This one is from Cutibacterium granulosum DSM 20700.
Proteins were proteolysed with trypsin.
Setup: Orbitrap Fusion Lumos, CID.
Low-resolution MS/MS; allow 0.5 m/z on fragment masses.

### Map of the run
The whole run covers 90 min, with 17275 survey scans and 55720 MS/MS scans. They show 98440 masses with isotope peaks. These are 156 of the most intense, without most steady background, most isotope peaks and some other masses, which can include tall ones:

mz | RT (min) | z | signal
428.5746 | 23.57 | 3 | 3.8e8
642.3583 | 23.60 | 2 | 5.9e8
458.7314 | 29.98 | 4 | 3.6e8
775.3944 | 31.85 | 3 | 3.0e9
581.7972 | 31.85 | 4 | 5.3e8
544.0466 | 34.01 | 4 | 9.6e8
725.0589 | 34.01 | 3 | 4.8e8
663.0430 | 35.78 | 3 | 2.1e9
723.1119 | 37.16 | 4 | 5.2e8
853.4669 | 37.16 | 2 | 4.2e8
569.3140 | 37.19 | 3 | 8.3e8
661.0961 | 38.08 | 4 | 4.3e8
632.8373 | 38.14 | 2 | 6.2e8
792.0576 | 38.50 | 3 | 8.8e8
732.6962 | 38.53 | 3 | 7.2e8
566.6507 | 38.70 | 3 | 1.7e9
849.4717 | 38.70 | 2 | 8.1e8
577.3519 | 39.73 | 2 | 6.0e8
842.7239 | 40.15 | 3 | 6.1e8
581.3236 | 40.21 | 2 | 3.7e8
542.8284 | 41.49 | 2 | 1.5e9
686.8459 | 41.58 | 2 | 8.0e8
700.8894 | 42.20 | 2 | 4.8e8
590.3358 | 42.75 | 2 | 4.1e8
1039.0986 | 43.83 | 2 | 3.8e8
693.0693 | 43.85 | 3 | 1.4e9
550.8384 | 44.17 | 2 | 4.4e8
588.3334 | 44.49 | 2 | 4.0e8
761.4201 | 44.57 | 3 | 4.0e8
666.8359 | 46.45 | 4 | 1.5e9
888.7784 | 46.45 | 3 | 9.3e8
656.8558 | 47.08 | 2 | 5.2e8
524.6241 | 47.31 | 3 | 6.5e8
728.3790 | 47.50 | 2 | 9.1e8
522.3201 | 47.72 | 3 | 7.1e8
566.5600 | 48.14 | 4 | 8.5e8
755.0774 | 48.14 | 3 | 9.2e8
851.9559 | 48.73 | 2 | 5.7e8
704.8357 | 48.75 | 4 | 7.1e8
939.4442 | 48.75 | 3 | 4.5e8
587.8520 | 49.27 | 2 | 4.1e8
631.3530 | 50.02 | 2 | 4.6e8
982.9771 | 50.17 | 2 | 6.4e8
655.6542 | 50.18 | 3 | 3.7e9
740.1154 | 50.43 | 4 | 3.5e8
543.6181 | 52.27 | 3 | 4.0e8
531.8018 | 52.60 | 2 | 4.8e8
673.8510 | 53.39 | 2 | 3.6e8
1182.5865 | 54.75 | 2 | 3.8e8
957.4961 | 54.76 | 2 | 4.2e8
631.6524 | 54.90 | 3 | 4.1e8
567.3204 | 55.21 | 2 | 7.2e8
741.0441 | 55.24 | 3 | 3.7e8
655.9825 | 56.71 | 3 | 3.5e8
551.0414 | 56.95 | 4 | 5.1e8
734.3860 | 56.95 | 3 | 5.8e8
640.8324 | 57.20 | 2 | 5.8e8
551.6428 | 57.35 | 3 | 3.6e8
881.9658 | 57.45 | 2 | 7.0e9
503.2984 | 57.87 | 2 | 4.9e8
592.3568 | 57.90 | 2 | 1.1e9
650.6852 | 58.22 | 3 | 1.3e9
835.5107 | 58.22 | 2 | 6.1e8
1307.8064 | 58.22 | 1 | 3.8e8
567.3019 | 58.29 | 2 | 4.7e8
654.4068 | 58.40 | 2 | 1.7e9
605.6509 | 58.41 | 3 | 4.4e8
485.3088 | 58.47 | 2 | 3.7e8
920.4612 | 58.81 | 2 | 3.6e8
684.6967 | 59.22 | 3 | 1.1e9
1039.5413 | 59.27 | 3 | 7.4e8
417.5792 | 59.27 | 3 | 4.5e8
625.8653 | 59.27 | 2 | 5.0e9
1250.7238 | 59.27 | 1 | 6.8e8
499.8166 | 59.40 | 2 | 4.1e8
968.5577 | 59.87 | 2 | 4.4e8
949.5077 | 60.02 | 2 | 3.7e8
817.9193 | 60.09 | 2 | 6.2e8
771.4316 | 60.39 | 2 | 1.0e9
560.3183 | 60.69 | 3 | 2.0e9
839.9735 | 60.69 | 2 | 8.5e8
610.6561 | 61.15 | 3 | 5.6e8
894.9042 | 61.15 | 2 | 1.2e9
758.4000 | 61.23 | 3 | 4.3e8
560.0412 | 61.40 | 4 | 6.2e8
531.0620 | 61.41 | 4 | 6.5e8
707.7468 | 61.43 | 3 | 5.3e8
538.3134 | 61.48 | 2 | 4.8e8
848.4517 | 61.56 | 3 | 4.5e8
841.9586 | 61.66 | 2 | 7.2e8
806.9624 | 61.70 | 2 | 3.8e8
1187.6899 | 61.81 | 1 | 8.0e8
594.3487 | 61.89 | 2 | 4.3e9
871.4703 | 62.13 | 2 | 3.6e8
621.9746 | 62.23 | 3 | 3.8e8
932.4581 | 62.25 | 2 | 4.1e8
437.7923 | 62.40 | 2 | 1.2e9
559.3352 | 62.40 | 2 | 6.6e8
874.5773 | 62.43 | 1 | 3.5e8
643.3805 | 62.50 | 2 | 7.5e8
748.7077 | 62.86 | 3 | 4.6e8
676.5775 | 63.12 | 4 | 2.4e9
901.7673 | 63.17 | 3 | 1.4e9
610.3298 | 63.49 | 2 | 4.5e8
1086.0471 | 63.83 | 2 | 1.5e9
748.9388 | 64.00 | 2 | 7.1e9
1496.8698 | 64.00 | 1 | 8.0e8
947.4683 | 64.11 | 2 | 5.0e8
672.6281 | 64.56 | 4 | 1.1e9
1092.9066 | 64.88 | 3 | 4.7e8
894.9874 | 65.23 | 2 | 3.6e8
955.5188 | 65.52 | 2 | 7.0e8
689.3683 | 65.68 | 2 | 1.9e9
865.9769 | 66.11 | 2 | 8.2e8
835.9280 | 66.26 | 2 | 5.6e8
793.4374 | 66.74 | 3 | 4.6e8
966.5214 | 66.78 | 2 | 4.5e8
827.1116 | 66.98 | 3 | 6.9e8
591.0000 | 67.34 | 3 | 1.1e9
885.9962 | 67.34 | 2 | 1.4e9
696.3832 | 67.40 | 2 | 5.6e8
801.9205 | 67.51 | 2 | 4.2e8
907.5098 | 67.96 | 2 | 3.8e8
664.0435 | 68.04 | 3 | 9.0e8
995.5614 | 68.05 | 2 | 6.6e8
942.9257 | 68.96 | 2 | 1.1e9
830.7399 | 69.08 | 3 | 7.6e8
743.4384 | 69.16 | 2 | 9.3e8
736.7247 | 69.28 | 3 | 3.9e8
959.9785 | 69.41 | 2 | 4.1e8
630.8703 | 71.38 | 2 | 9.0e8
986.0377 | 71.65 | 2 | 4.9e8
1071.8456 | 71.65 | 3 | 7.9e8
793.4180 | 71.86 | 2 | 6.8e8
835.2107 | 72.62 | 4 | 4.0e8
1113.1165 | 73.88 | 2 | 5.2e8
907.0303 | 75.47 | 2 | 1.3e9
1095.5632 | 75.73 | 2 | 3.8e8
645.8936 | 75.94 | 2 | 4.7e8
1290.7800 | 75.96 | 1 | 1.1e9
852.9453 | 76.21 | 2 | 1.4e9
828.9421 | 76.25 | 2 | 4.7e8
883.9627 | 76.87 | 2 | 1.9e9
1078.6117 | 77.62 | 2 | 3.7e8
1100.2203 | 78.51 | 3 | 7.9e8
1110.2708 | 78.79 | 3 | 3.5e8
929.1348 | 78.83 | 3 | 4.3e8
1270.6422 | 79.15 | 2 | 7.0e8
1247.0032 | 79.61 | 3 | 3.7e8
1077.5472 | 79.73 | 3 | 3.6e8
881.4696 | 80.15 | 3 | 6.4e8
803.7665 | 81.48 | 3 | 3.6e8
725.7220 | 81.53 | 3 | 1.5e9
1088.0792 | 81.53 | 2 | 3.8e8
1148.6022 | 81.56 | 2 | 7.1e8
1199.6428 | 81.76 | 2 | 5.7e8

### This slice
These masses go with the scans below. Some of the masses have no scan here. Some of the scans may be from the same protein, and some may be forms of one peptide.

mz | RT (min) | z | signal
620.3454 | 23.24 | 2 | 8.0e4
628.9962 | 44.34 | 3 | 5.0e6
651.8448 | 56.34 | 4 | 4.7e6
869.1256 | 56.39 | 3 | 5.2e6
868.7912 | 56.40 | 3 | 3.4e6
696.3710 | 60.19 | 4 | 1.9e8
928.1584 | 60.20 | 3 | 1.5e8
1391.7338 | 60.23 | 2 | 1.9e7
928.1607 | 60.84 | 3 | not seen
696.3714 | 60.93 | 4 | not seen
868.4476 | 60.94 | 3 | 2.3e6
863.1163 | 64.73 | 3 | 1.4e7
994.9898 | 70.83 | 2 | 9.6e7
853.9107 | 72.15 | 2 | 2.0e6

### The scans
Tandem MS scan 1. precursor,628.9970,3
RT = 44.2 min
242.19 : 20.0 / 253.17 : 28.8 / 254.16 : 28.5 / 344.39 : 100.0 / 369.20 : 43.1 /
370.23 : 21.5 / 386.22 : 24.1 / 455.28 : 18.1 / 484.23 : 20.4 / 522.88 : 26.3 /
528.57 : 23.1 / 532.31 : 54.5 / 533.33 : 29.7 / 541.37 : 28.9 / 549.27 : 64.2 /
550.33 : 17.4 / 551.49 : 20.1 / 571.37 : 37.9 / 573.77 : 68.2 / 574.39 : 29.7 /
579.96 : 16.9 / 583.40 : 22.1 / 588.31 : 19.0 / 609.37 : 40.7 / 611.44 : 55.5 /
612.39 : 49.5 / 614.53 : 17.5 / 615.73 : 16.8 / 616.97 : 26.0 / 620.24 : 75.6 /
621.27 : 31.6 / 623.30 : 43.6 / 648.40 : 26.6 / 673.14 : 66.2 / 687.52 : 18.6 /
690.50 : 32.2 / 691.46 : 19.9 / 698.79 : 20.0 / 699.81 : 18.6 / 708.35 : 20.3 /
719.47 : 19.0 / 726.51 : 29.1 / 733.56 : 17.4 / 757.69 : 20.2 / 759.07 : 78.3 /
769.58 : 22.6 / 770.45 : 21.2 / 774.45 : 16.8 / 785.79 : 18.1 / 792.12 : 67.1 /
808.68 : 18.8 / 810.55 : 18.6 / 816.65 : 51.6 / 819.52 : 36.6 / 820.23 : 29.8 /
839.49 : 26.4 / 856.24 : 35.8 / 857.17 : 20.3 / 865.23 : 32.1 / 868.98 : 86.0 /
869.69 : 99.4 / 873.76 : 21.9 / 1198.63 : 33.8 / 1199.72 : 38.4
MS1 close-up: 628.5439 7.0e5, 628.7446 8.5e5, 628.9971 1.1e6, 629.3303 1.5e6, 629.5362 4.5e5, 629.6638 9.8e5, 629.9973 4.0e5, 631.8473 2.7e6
Call: RPDGDNALLMDVSGLRR (confident)
Peak annotations: 344.39 (y6^2); 369.20 (b3); 484.23 (y4-NH3); 541.37 (b5); 588.31 (y5); 623.30 (prec-H2O^3); 673.14 (y12^2); 687.52 (y6); 708.35 (b7-H2O); 726.51 (b7); 759.07 (y14^2); 816.65 (y15^2); 839.49 (b8); 856.24 (b16^2); 865.23 (y16^2); 1198.63 (b11)

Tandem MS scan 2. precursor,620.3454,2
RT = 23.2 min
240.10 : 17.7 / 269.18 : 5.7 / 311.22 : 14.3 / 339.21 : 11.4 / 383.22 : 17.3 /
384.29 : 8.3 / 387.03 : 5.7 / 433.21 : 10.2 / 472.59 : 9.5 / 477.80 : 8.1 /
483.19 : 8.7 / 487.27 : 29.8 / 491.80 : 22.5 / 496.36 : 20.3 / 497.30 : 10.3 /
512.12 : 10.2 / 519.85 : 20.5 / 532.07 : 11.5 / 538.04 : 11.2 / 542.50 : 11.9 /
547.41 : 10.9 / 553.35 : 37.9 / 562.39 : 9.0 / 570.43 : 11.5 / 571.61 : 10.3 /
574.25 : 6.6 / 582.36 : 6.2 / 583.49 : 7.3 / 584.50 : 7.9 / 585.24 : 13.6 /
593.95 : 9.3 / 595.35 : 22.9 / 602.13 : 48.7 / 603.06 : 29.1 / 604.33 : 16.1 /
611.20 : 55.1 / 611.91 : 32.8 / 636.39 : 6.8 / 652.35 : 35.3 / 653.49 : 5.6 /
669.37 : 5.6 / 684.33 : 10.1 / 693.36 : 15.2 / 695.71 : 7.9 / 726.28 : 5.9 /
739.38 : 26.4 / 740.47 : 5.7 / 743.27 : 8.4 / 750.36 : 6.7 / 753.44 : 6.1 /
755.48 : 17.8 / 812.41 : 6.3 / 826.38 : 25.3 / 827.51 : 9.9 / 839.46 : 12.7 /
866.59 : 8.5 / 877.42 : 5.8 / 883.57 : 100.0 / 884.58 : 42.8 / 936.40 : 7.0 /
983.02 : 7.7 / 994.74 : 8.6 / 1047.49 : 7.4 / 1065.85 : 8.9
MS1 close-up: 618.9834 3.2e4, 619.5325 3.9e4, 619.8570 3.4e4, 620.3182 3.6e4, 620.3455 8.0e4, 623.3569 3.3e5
Call: DIQKHAALSTR (confident)
Peak annotations: 339.21 (b3-H2O); 547.41 (y5); 604.33 (b5-H2O); 611.20 (prec-H2O^2); 693.36 (b6); 755.48 (y7); 866.59 (y8-NH3); 877.42 (b8); 883.57 (y8); 884.58 (y8 iso1); 1047.49 (b10-H2O)

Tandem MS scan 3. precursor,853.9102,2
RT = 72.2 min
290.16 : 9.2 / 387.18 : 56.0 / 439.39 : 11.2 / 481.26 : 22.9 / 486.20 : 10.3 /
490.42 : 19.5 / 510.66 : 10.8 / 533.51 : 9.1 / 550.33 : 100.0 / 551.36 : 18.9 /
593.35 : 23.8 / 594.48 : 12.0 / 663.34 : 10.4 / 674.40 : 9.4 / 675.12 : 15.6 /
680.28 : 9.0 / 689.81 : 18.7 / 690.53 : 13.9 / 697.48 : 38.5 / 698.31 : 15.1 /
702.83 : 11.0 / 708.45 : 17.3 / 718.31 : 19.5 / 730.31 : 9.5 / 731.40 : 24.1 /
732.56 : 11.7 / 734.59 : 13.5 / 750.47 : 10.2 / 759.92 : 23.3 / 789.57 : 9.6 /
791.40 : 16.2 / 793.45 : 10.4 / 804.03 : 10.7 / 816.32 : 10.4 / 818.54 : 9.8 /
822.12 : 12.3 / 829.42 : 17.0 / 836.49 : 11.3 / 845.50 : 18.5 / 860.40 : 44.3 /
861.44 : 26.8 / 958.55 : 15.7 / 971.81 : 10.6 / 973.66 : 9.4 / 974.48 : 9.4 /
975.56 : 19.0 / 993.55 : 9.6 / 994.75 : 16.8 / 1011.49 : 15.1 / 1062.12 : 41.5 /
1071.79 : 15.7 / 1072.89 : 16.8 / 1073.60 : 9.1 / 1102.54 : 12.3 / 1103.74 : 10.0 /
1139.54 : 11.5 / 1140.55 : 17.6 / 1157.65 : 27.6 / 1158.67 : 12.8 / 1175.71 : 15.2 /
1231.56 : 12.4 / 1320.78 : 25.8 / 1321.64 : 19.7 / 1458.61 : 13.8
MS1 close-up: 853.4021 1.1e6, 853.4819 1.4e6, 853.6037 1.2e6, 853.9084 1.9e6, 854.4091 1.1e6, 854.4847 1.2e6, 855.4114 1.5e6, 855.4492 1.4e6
Call: TFDLQELYFYPDR (confident)
Peak annotations: 290.16 (y2); 387.18 (y3); 550.33 (y4); 551.36 (y4 iso1); 680.28 (y5-NH3); 697.48 (y5); 698.31 (y5 iso1); 734.59 (b6); 829.42 (b7-H2O); 860.40 (y6); 861.44 (y6 iso1); 973.66 (y7); 993.55 (b8-NH3); 1102.54 (y8); 1103.74 (y8 iso1); 1139.54 (b9-H2O); 1140.55 (b9-NH3); 1157.65 (b9); 1158.67 (b9 iso1); 1320.78 (b10); 1321.64 (b10 iso1); 1458.61 (y11)

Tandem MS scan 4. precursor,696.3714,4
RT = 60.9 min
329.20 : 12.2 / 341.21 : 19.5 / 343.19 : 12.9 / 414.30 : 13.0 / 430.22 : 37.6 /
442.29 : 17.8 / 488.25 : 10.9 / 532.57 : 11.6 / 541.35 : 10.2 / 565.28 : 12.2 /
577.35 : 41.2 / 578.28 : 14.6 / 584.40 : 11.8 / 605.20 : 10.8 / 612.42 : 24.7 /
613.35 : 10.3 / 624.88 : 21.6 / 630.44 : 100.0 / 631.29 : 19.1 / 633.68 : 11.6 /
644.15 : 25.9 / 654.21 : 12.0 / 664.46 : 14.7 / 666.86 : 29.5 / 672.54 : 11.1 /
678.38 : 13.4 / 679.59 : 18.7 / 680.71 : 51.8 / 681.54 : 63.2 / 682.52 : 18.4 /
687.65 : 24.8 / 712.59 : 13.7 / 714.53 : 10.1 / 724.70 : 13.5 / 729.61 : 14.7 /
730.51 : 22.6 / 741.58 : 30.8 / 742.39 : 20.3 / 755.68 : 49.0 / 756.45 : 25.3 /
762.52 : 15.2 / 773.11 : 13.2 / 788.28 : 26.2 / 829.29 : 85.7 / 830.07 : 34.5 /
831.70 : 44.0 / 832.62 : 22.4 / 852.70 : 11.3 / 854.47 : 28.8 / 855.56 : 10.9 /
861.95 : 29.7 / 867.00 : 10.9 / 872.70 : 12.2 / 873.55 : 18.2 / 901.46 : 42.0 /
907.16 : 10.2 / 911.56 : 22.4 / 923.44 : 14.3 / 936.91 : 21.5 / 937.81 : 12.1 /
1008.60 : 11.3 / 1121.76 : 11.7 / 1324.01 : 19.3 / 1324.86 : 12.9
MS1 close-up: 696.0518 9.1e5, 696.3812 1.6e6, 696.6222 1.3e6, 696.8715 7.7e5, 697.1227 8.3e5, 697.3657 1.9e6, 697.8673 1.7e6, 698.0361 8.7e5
Call: SLGAIGLEIGPISDVTPVPHN[+0.9840]GC[+57.0215]RPPK (fairly confident)
Peak annotations: 329.20 (b4); 341.21 (y3); 442.29 (b5); 532.57 (y9^2); 605.20 (b13^2); 612.42 (b7); 613.35 (b7 iso1); 624.88 (y17^3); 630.44 (y11^2); 681.54 (y19^3); 714.53 (y6); 724.70 (y20^3); 730.51 (y13^2); 741.58 (b8); 788.28 (y14^2); 829.29 (y7); 831.70 (y15^2); 854.47 (b9); 855.56 (b9 iso1); 911.56 (b10); 936.91 (y17^2); 1008.60 (b11); 1121.76 (b12)

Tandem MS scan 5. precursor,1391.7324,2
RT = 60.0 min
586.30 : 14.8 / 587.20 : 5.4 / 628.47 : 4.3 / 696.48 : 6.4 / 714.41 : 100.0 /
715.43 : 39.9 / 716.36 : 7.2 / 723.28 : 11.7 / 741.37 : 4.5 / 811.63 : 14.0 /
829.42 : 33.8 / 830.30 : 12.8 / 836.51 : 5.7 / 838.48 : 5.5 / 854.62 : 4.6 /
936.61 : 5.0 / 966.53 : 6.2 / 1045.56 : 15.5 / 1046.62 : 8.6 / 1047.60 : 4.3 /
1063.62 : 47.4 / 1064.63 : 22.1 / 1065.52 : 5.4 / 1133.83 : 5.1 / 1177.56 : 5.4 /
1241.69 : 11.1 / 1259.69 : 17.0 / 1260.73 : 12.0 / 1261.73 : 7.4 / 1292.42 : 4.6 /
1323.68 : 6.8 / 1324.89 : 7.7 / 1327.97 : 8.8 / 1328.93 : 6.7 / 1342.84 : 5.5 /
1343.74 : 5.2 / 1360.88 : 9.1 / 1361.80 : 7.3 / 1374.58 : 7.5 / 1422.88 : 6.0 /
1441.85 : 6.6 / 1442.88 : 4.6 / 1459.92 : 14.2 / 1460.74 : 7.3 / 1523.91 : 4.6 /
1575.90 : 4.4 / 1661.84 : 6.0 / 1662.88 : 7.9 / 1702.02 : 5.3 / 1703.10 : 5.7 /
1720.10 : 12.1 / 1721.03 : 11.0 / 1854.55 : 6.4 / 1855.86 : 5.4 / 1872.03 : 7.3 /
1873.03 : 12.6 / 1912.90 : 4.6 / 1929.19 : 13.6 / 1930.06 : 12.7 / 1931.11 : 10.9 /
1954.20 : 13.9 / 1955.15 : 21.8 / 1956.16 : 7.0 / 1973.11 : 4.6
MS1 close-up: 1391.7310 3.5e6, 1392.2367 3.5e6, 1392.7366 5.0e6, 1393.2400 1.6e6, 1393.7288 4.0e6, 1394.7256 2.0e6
Same neutral mass as scan 4, in a different charge state. Recurring here: scan 4's b8, b9, y6, y7 and y17^2.
Call: SLGAIGLEIGPISDVTPVPHN[+0.9840]GC[+57.0215]RPPK (leaning); or SLGAIGLEIGPISDVTPVPHNGC[+57.0215]R[+0.9840]PPK (doubtful)
The peaks do not settle the modification site.
Peak annotations under the best match: 696.48 (y6-H2O); 714.41 (y6); 715.43 (y6 iso1); 723.28 (b8-H2O); 741.37 (b8); 811.63 (y7-H2O); 829.42 (y7); 830.30 (y7 iso1); 836.51 (b9-H2O); 854.62 (b9); 936.61 (y17^2); 966.53 (y8); 1045.56 (y9-H2O); 1063.62 (y9); 1064.63 (y9 iso1); 1241.69 (y11-H2O); 1259.69 (y11); 1260.73 (y11 iso1); 1323.68 (b14); 1342.84 (y12-H2O); 1360.88 (y12); 1361.80 (y12 iso1); 1422.88 (b15); 1441.85 (y13-H2O); 1459.92 (y13); 1460.74 (y13 iso1); 1523.91 (b16); 1661.84 (y15); 1702.02 (b18-H2O); 1703.10 (b18-H2O iso1); 1720.10 (b18); 1721.03 (b18 iso1); 1872.03 (y17); 1929.19 (y18); 1930.06 (y18 iso1); 1954.20 (b20)

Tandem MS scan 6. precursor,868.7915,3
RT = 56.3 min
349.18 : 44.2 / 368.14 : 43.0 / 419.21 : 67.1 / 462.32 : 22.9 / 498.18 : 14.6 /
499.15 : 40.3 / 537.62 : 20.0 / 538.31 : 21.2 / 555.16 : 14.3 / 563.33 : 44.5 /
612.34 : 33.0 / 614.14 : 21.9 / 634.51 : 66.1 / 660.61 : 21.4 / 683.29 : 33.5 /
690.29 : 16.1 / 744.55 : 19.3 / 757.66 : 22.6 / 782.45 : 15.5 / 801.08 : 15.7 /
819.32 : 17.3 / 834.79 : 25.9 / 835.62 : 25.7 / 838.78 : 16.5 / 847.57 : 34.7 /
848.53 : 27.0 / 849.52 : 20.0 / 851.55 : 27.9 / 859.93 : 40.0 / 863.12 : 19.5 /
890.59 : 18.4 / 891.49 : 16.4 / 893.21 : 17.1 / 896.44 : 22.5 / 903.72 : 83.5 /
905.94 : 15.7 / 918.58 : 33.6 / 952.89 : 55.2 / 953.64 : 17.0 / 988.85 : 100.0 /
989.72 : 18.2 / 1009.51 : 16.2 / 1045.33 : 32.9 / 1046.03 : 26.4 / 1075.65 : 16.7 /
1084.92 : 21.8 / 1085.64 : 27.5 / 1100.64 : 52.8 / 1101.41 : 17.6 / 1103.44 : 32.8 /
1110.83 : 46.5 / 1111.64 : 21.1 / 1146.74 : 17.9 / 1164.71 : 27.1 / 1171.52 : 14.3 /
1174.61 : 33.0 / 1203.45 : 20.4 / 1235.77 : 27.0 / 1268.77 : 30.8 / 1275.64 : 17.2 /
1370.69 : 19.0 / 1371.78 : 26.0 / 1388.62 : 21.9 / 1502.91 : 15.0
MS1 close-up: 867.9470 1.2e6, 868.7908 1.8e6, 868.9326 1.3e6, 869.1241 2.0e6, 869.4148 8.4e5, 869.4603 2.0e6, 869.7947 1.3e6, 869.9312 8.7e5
Call: QAGQMIAVHRPFPAPAELGVDMIR (confident)
Peak annotations: 419.21 (y3); 498.18 (b5-H2O); 612.34 (b6-NH3); 690.29 (y6); 782.45 (b8-NH3); 863.12 (prec-H2O^3); 903.72 (y16^2); 918.58 (b9-H2O); 952.89 (y17^2); 988.85 (y18^2); 1045.33 (y19^2); 1075.65 (b10-NH3); 1100.64 (y10); 1110.83 (y20^2); 1171.52 (y11); 1174.61 (y21^2); 1203.45 (y22^2); 1268.77 (y12)

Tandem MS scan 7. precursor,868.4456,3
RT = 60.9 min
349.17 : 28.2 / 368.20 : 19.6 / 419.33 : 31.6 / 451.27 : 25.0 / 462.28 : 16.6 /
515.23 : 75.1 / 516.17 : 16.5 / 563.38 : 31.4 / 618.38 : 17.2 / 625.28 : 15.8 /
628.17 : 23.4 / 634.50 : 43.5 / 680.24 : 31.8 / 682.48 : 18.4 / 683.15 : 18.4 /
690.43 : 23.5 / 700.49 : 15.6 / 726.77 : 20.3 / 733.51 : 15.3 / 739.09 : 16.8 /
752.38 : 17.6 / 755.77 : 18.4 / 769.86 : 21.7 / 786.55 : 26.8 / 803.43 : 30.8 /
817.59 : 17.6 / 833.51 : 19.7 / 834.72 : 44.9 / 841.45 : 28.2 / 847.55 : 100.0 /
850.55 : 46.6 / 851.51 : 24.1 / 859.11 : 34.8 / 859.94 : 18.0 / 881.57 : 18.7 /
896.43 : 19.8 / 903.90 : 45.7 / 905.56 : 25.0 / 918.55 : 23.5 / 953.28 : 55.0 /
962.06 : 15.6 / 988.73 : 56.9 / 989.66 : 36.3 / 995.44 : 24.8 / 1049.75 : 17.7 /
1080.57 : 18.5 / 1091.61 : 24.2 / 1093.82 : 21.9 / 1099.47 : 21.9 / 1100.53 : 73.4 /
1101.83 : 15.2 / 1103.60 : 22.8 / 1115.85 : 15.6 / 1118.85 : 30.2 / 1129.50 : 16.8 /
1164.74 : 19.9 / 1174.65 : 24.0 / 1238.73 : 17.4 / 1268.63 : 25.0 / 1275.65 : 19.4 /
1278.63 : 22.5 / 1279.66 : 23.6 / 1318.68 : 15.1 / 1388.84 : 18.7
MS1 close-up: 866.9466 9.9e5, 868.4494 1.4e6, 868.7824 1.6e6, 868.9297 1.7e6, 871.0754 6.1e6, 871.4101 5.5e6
Compared with scan 6, the neutral mass is about 1.04 Da lighter. Recurring here: that scan's y3, y6, y10, y12, y16^2, y17^2 and y18^2.
Call: [-17.0265]-QAGQM[+15.9949]IAVHRPFPAPAELGVDMIR (confident)
Peak annotations: 368.20 (b4); 419.33 (y3); 515.23 (b5); 516.17 (b5 iso1); 628.17 (b6); 690.43 (y6); 752.38 (b14^2); 803.43 (y7); 834.72 (y15^2); 903.90 (y16^2); 953.28 (y17^2); 988.73 (y18^2); 1091.61 (b10); 1100.53 (y10); 1118.85 (y20^2); 1268.63 (y12)

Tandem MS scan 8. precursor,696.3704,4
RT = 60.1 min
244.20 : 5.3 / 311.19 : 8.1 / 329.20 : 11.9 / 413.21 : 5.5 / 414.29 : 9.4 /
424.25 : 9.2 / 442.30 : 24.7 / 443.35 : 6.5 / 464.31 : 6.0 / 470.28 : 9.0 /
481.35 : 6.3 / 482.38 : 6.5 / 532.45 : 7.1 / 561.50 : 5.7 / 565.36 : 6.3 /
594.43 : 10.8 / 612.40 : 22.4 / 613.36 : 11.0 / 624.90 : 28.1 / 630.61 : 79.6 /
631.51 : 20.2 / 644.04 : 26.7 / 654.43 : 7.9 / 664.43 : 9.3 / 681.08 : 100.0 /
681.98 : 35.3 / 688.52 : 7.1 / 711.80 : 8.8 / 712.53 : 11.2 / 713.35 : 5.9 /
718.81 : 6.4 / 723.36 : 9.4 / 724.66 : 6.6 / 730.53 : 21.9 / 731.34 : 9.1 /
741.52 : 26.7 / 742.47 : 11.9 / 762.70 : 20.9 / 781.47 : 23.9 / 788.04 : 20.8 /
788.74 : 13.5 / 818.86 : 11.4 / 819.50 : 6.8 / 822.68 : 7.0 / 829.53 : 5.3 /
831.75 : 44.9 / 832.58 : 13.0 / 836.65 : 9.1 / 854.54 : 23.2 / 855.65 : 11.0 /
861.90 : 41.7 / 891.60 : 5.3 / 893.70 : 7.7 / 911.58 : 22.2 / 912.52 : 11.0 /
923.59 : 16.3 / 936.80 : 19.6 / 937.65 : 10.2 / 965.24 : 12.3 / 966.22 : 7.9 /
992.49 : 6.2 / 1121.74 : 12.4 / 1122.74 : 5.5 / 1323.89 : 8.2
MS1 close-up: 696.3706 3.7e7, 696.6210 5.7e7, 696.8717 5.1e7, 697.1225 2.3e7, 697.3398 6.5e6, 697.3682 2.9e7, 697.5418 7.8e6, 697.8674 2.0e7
Same precursor as scan 4. The peaks in common include scan 4's y9^2, y11^2, y13^2, y14^2, y15^2, y17^2, y17^3 and y20^3.
Call: SLGAIGLEIGPISDVTPVPHN[+0.9840]GC[+57.0215]RPPK (fairly confident)
Peak annotations: 244.20 (y2); 311.19 (b4-H2O); 329.20 (b4); 414.29 (a5); 424.25 (b5-H2O); 442.30 (b5); 443.35 (b5 iso1); 481.35 (b6-H2O); 532.45 (y9^2); 594.43 (b7-H2O); 612.40 (b7); 613.36 (b7 iso1); 624.90 (y17^3); 630.61 (y11^2); 644.04 (y18^3); 681.08 (y12^2); 711.80 (b15^2); 723.36 (b8-H2O); 724.66 (y20^3); 730.53 (y13^2); 741.52 (b8); 742.47 (b8 iso1); 762.70 (b16^2); 781.47 (y22^3); 788.04 (y14^2); 818.86 (y23^3); 829.53 (y7); 831.75 (y15^2); 854.54 (b9); 855.65 (b9 iso1); 861.90 (y25^3); 911.58 (b10); 912.52 (b10 iso1); 936.80 (y17^2); 965.24 (y18^2); 1121.74 (b12); 1122.74 (b12 iso1); 1323.89 (b14)

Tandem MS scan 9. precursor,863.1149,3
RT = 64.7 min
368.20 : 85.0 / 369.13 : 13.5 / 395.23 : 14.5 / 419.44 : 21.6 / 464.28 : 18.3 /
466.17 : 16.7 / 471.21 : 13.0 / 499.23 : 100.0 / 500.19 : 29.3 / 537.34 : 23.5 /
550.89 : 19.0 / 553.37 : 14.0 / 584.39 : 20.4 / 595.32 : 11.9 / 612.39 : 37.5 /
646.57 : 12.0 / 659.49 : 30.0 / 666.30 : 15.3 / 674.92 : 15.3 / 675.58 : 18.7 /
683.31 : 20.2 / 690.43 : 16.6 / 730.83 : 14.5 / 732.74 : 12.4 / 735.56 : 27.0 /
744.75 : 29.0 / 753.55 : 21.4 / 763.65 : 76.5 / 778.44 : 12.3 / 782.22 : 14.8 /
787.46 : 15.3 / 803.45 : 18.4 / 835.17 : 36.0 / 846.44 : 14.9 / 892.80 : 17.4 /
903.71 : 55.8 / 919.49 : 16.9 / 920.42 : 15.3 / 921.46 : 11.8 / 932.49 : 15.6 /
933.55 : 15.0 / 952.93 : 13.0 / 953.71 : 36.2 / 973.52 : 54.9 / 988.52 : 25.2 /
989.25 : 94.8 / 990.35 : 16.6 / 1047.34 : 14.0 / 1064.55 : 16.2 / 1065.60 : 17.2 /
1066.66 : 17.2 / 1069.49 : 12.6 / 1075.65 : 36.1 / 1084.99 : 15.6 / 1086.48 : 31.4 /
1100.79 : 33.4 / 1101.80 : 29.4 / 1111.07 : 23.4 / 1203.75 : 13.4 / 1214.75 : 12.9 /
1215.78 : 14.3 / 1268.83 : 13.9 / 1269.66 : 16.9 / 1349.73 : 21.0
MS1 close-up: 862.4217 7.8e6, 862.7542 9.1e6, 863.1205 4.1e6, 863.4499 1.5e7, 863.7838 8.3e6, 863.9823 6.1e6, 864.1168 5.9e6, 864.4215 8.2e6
Compared with scan 7, this peptide measures about 15.99 Da lighter. The peaks in common include scan 7's y3, y6, y7, y10, y12, y15^2, y16^2 and y18^2. Moved by the same mass, divided by the ion's charge: that scan's b5 to 499.23, b6 to 612.39, b10 to 1075.65, b14^2 to 744.75, y20^2 to 1111.07.
Call: [-17.0265]-QAGQMIAVHRPFPAPAELGVDMIR (confident)
Peak annotations: 368.20 (b4); 369.13 (b4 iso1); 419.44 (y3); 499.23 (b5); 500.19 (b5 iso1); 550.89 (y10^2); 584.39 (a6); 595.32 (b6-NH3); 612.39 (b6); 666.30 (b7-NH3); 683.31 (b7); 690.43 (y6); 744.75 (b14^2); 803.45 (y7); 835.17 (y15^2); 903.71 (y16^2); 919.49 (b9); 932.49 (y8); 988.52 (y18^2); 1075.65 (b10); 1084.99 (b21^2); 1100.79 (y10); 1101.80 (y10 iso1); 1111.07 (y20^2); 1268.83 (y12)

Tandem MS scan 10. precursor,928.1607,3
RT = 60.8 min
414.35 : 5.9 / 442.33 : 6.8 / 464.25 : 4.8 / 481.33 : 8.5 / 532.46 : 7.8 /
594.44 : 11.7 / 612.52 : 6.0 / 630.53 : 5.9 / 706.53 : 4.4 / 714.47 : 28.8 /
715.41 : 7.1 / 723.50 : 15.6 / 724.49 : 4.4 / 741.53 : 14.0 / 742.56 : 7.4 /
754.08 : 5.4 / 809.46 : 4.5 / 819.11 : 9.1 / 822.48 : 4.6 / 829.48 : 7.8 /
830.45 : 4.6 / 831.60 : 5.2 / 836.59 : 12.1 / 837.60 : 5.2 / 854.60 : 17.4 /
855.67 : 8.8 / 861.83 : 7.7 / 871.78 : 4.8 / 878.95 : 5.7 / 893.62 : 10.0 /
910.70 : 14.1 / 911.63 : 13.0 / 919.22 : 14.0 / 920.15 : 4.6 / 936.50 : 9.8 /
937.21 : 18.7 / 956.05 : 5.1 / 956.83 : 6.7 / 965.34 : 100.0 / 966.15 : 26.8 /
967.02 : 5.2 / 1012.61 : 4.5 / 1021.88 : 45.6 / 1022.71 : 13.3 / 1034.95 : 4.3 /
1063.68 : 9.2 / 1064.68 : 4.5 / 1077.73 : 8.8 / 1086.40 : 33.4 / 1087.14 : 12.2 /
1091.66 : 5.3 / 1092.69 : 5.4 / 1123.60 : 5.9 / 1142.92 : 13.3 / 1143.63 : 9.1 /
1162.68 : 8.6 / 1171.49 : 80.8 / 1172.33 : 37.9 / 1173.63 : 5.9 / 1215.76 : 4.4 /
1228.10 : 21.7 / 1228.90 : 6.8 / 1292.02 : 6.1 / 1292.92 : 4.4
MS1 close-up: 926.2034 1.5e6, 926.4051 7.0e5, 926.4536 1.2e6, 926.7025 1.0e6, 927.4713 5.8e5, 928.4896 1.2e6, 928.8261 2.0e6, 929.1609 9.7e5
Same neutral mass as scan 4, at another charge and at about the same time. Recurring here: scan 4's b8, b9, y6, y7, y9^2, y11^2, y15^2 and y17^2.
Call: SLGAIGLEIGPISDVTPVPHN[+0.9840]GC[+57.0215]RPPK (fairly confident)
Peak annotations: 414.35 (a5); 442.33 (b5); 481.33 (b6-H2O); 532.46 (y9^2); 594.44 (b7-H2O); 612.52 (b7); 630.53 (y11^2); 714.47 (y6); 715.41 (y6 iso1); 723.50 (b8-H2O); 724.49 (b8-H2O iso1); 741.53 (b8); 742.56 (b8 iso1); 819.11 (y23^3); 829.48 (y7); 830.45 (y7 iso1); 831.60 (y15^2); 836.59 (b9-H2O); 837.60 (b9-H2O iso1); 854.60 (b9); 855.67 (b9 iso1); 893.62 (b10-H2O); 936.50 (y17^2); 965.34 (y18^2); 1021.88 (y19^2); 1063.68 (y9 or b22^2); 1086.40 (y20^2); 1142.92 (y21^2); 1143.63 (b23^2); 1162.68 (y10); 1171.49 (y22^2); 1228.10 (y23^2)

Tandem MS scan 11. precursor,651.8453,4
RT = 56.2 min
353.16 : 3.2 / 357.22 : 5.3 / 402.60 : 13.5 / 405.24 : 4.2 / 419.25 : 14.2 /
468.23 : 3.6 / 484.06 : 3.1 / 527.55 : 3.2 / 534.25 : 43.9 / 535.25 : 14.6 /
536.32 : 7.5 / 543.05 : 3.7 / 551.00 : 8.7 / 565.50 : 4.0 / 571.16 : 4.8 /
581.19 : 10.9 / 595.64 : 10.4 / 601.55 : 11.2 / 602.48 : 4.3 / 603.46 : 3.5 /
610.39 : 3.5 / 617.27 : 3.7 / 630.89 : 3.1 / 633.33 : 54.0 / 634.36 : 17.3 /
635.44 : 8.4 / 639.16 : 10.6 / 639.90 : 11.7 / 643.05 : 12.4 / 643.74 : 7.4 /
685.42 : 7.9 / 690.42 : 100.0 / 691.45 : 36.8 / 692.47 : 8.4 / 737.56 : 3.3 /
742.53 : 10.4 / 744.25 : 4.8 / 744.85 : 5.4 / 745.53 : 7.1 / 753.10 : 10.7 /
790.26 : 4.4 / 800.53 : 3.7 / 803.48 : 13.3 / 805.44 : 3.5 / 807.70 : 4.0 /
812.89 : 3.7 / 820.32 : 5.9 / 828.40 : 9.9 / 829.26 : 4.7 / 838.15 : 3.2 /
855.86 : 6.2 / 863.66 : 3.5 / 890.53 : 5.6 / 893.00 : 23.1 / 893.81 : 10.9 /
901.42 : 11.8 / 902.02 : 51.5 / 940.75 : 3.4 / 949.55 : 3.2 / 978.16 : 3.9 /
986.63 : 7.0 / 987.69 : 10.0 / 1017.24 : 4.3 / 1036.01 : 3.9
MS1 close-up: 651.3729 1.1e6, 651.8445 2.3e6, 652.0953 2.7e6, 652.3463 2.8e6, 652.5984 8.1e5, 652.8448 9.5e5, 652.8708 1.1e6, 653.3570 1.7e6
Compared with scan 9, this peptide measures about 17.03 Da heavier. Shared peaks include scan 9's y3, y6 and y7. Moved by the same mass, divided by the ion's charge: that scan's b14^2 to 753.10.
Call: QAGQMIAVHRPFPAPAELGVDMIR (fairly confident)
Peak annotations: 419.25 (y3); 534.25 (y4); 535.25 (y4 iso1); 551.00 (y10^2 or y15-H2O^3); 601.55 (b17^3); 633.33 (y5); 634.36 (y5 iso1); 639.16 (b18^3); 690.42 (y6); 691.45 (y6 iso1); 753.10 (b14^2); 803.48 (y7); 828.40 (b16-NH3^2 or b16-H2O^2); 901.42 (b17^2)

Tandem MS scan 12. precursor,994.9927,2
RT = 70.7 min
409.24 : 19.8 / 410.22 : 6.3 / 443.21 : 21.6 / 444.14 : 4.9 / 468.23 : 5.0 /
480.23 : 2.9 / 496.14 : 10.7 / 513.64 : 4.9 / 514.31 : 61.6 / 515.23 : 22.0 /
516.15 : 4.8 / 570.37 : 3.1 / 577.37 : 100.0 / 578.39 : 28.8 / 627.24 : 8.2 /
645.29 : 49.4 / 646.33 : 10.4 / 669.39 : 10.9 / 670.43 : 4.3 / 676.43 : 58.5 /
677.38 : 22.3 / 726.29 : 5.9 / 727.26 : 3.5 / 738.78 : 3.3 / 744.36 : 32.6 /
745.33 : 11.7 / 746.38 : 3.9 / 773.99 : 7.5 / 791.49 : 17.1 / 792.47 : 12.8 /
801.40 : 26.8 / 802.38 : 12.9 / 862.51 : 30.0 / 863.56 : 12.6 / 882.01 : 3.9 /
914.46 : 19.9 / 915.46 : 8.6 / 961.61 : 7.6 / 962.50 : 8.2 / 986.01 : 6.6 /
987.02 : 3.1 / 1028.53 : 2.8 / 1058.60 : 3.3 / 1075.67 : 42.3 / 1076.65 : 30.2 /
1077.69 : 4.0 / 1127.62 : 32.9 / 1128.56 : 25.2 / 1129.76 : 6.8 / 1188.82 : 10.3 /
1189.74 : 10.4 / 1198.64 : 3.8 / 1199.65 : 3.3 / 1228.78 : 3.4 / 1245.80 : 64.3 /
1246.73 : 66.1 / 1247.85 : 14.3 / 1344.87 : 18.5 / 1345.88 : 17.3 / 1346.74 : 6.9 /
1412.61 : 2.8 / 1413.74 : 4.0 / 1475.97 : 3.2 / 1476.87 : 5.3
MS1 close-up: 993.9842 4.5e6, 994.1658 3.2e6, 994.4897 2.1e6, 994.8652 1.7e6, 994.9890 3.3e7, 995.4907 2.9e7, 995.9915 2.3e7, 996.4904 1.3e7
Call: unassigned

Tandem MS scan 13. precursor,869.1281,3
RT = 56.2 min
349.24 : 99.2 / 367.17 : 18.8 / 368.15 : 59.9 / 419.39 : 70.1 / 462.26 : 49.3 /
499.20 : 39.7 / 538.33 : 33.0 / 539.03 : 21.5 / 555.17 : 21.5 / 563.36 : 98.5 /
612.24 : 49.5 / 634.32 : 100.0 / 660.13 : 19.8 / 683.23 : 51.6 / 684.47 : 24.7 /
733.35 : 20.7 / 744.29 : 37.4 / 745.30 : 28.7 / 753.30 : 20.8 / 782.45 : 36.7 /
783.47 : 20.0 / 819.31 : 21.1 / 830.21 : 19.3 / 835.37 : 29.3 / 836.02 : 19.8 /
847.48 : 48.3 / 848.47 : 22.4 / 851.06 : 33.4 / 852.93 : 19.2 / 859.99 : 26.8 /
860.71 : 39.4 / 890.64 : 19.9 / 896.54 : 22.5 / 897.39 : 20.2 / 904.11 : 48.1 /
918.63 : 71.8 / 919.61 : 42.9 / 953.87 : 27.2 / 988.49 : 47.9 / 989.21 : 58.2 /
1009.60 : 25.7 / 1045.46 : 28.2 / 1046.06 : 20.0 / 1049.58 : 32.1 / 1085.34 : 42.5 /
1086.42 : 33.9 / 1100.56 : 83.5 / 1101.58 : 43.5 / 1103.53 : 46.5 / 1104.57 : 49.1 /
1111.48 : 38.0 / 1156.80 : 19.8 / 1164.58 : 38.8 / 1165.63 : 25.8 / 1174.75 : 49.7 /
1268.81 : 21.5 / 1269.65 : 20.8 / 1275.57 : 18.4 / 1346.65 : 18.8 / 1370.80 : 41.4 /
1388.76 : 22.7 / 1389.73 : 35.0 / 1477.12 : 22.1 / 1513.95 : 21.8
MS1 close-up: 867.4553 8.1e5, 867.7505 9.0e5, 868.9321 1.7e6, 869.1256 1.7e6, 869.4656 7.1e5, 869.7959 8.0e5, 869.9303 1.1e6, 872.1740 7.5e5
Call: QAGQMIAVHRPFPAPAELGVDMIR at M+1 (leaning)
Peak annotations: 367.17 (b4-H2O); 419.39 (y3); 753.30 (b14^2); 835.37 (y15^2); 988.49 (y18^2); 1045.46 (y19^2); 1100.56 (y10); 1101.58 (y10 iso1); 1174.75 (y21^2); 1268.81 (y12); 1269.65 (y12 iso1)

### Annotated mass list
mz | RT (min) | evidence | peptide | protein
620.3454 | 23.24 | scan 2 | DIQKHAALSTR | nusB
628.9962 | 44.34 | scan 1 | RPDGDNALLMDVSGLRR | Metal-binding protein (U1EUR6)
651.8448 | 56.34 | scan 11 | QAGQMIAVHRPFPAPAELGVDMIR | Metal-binding protein (U1EUR6)
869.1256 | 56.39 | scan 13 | QAGQMIAVHRPFPAPAELGVDMIR at M+1 (uncertain) | Metal-binding protein (U1EUR6), if the peptide is right
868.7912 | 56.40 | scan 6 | QAGQMIAVHRPFPAPAELGVDMIR | Metal-binding protein (U1EUR6)
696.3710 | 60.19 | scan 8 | SLGAIGLEIGPISDVTPVPHN[+0.9840]GC[+57.0215]RPPK | rpsK
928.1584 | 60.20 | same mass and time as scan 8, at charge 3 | SLGAIGLEIGPISDVTPVPHN[+0.9840]GC[+57.0215]RPPK | rpsK
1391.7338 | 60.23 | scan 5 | SLGAIGLEIGPISDVTPVPHN[+0.9840]GC[+57.0215]RPPK (site uncertain) | rpsK
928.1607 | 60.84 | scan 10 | SLGAIGLEIGPISDVTPVPHN[+0.9840]GC[+57.0215]RPPK | rpsK
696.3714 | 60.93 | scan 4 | SLGAIGLEIGPISDVTPVPHN[+0.9840]GC[+57.0215]RPPK | rpsK
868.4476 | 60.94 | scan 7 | [-17.0265]-QAGQM[+15.9949]IAVHRPFPAPAELGVDMIR | Metal-binding protein (U1EUR6)
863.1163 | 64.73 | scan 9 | [-17.0265]-QAGQMIAVHRPFPAPAELGVDMIR | Metal-binding protein (U1EUR6)
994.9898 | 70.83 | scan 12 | unlabelled | -
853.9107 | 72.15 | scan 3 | TFDLQELYFYPDR | Metal-binding protein (U1EUR6)

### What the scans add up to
- Scans 1, 3, 6, 7, 9 and 11: 3 peptides of Metal-binding protein (H641_08420, U1EUR6). These scans cover residues 7-47 and 93-105 of its 182 residues. Scan 13 may belong here too.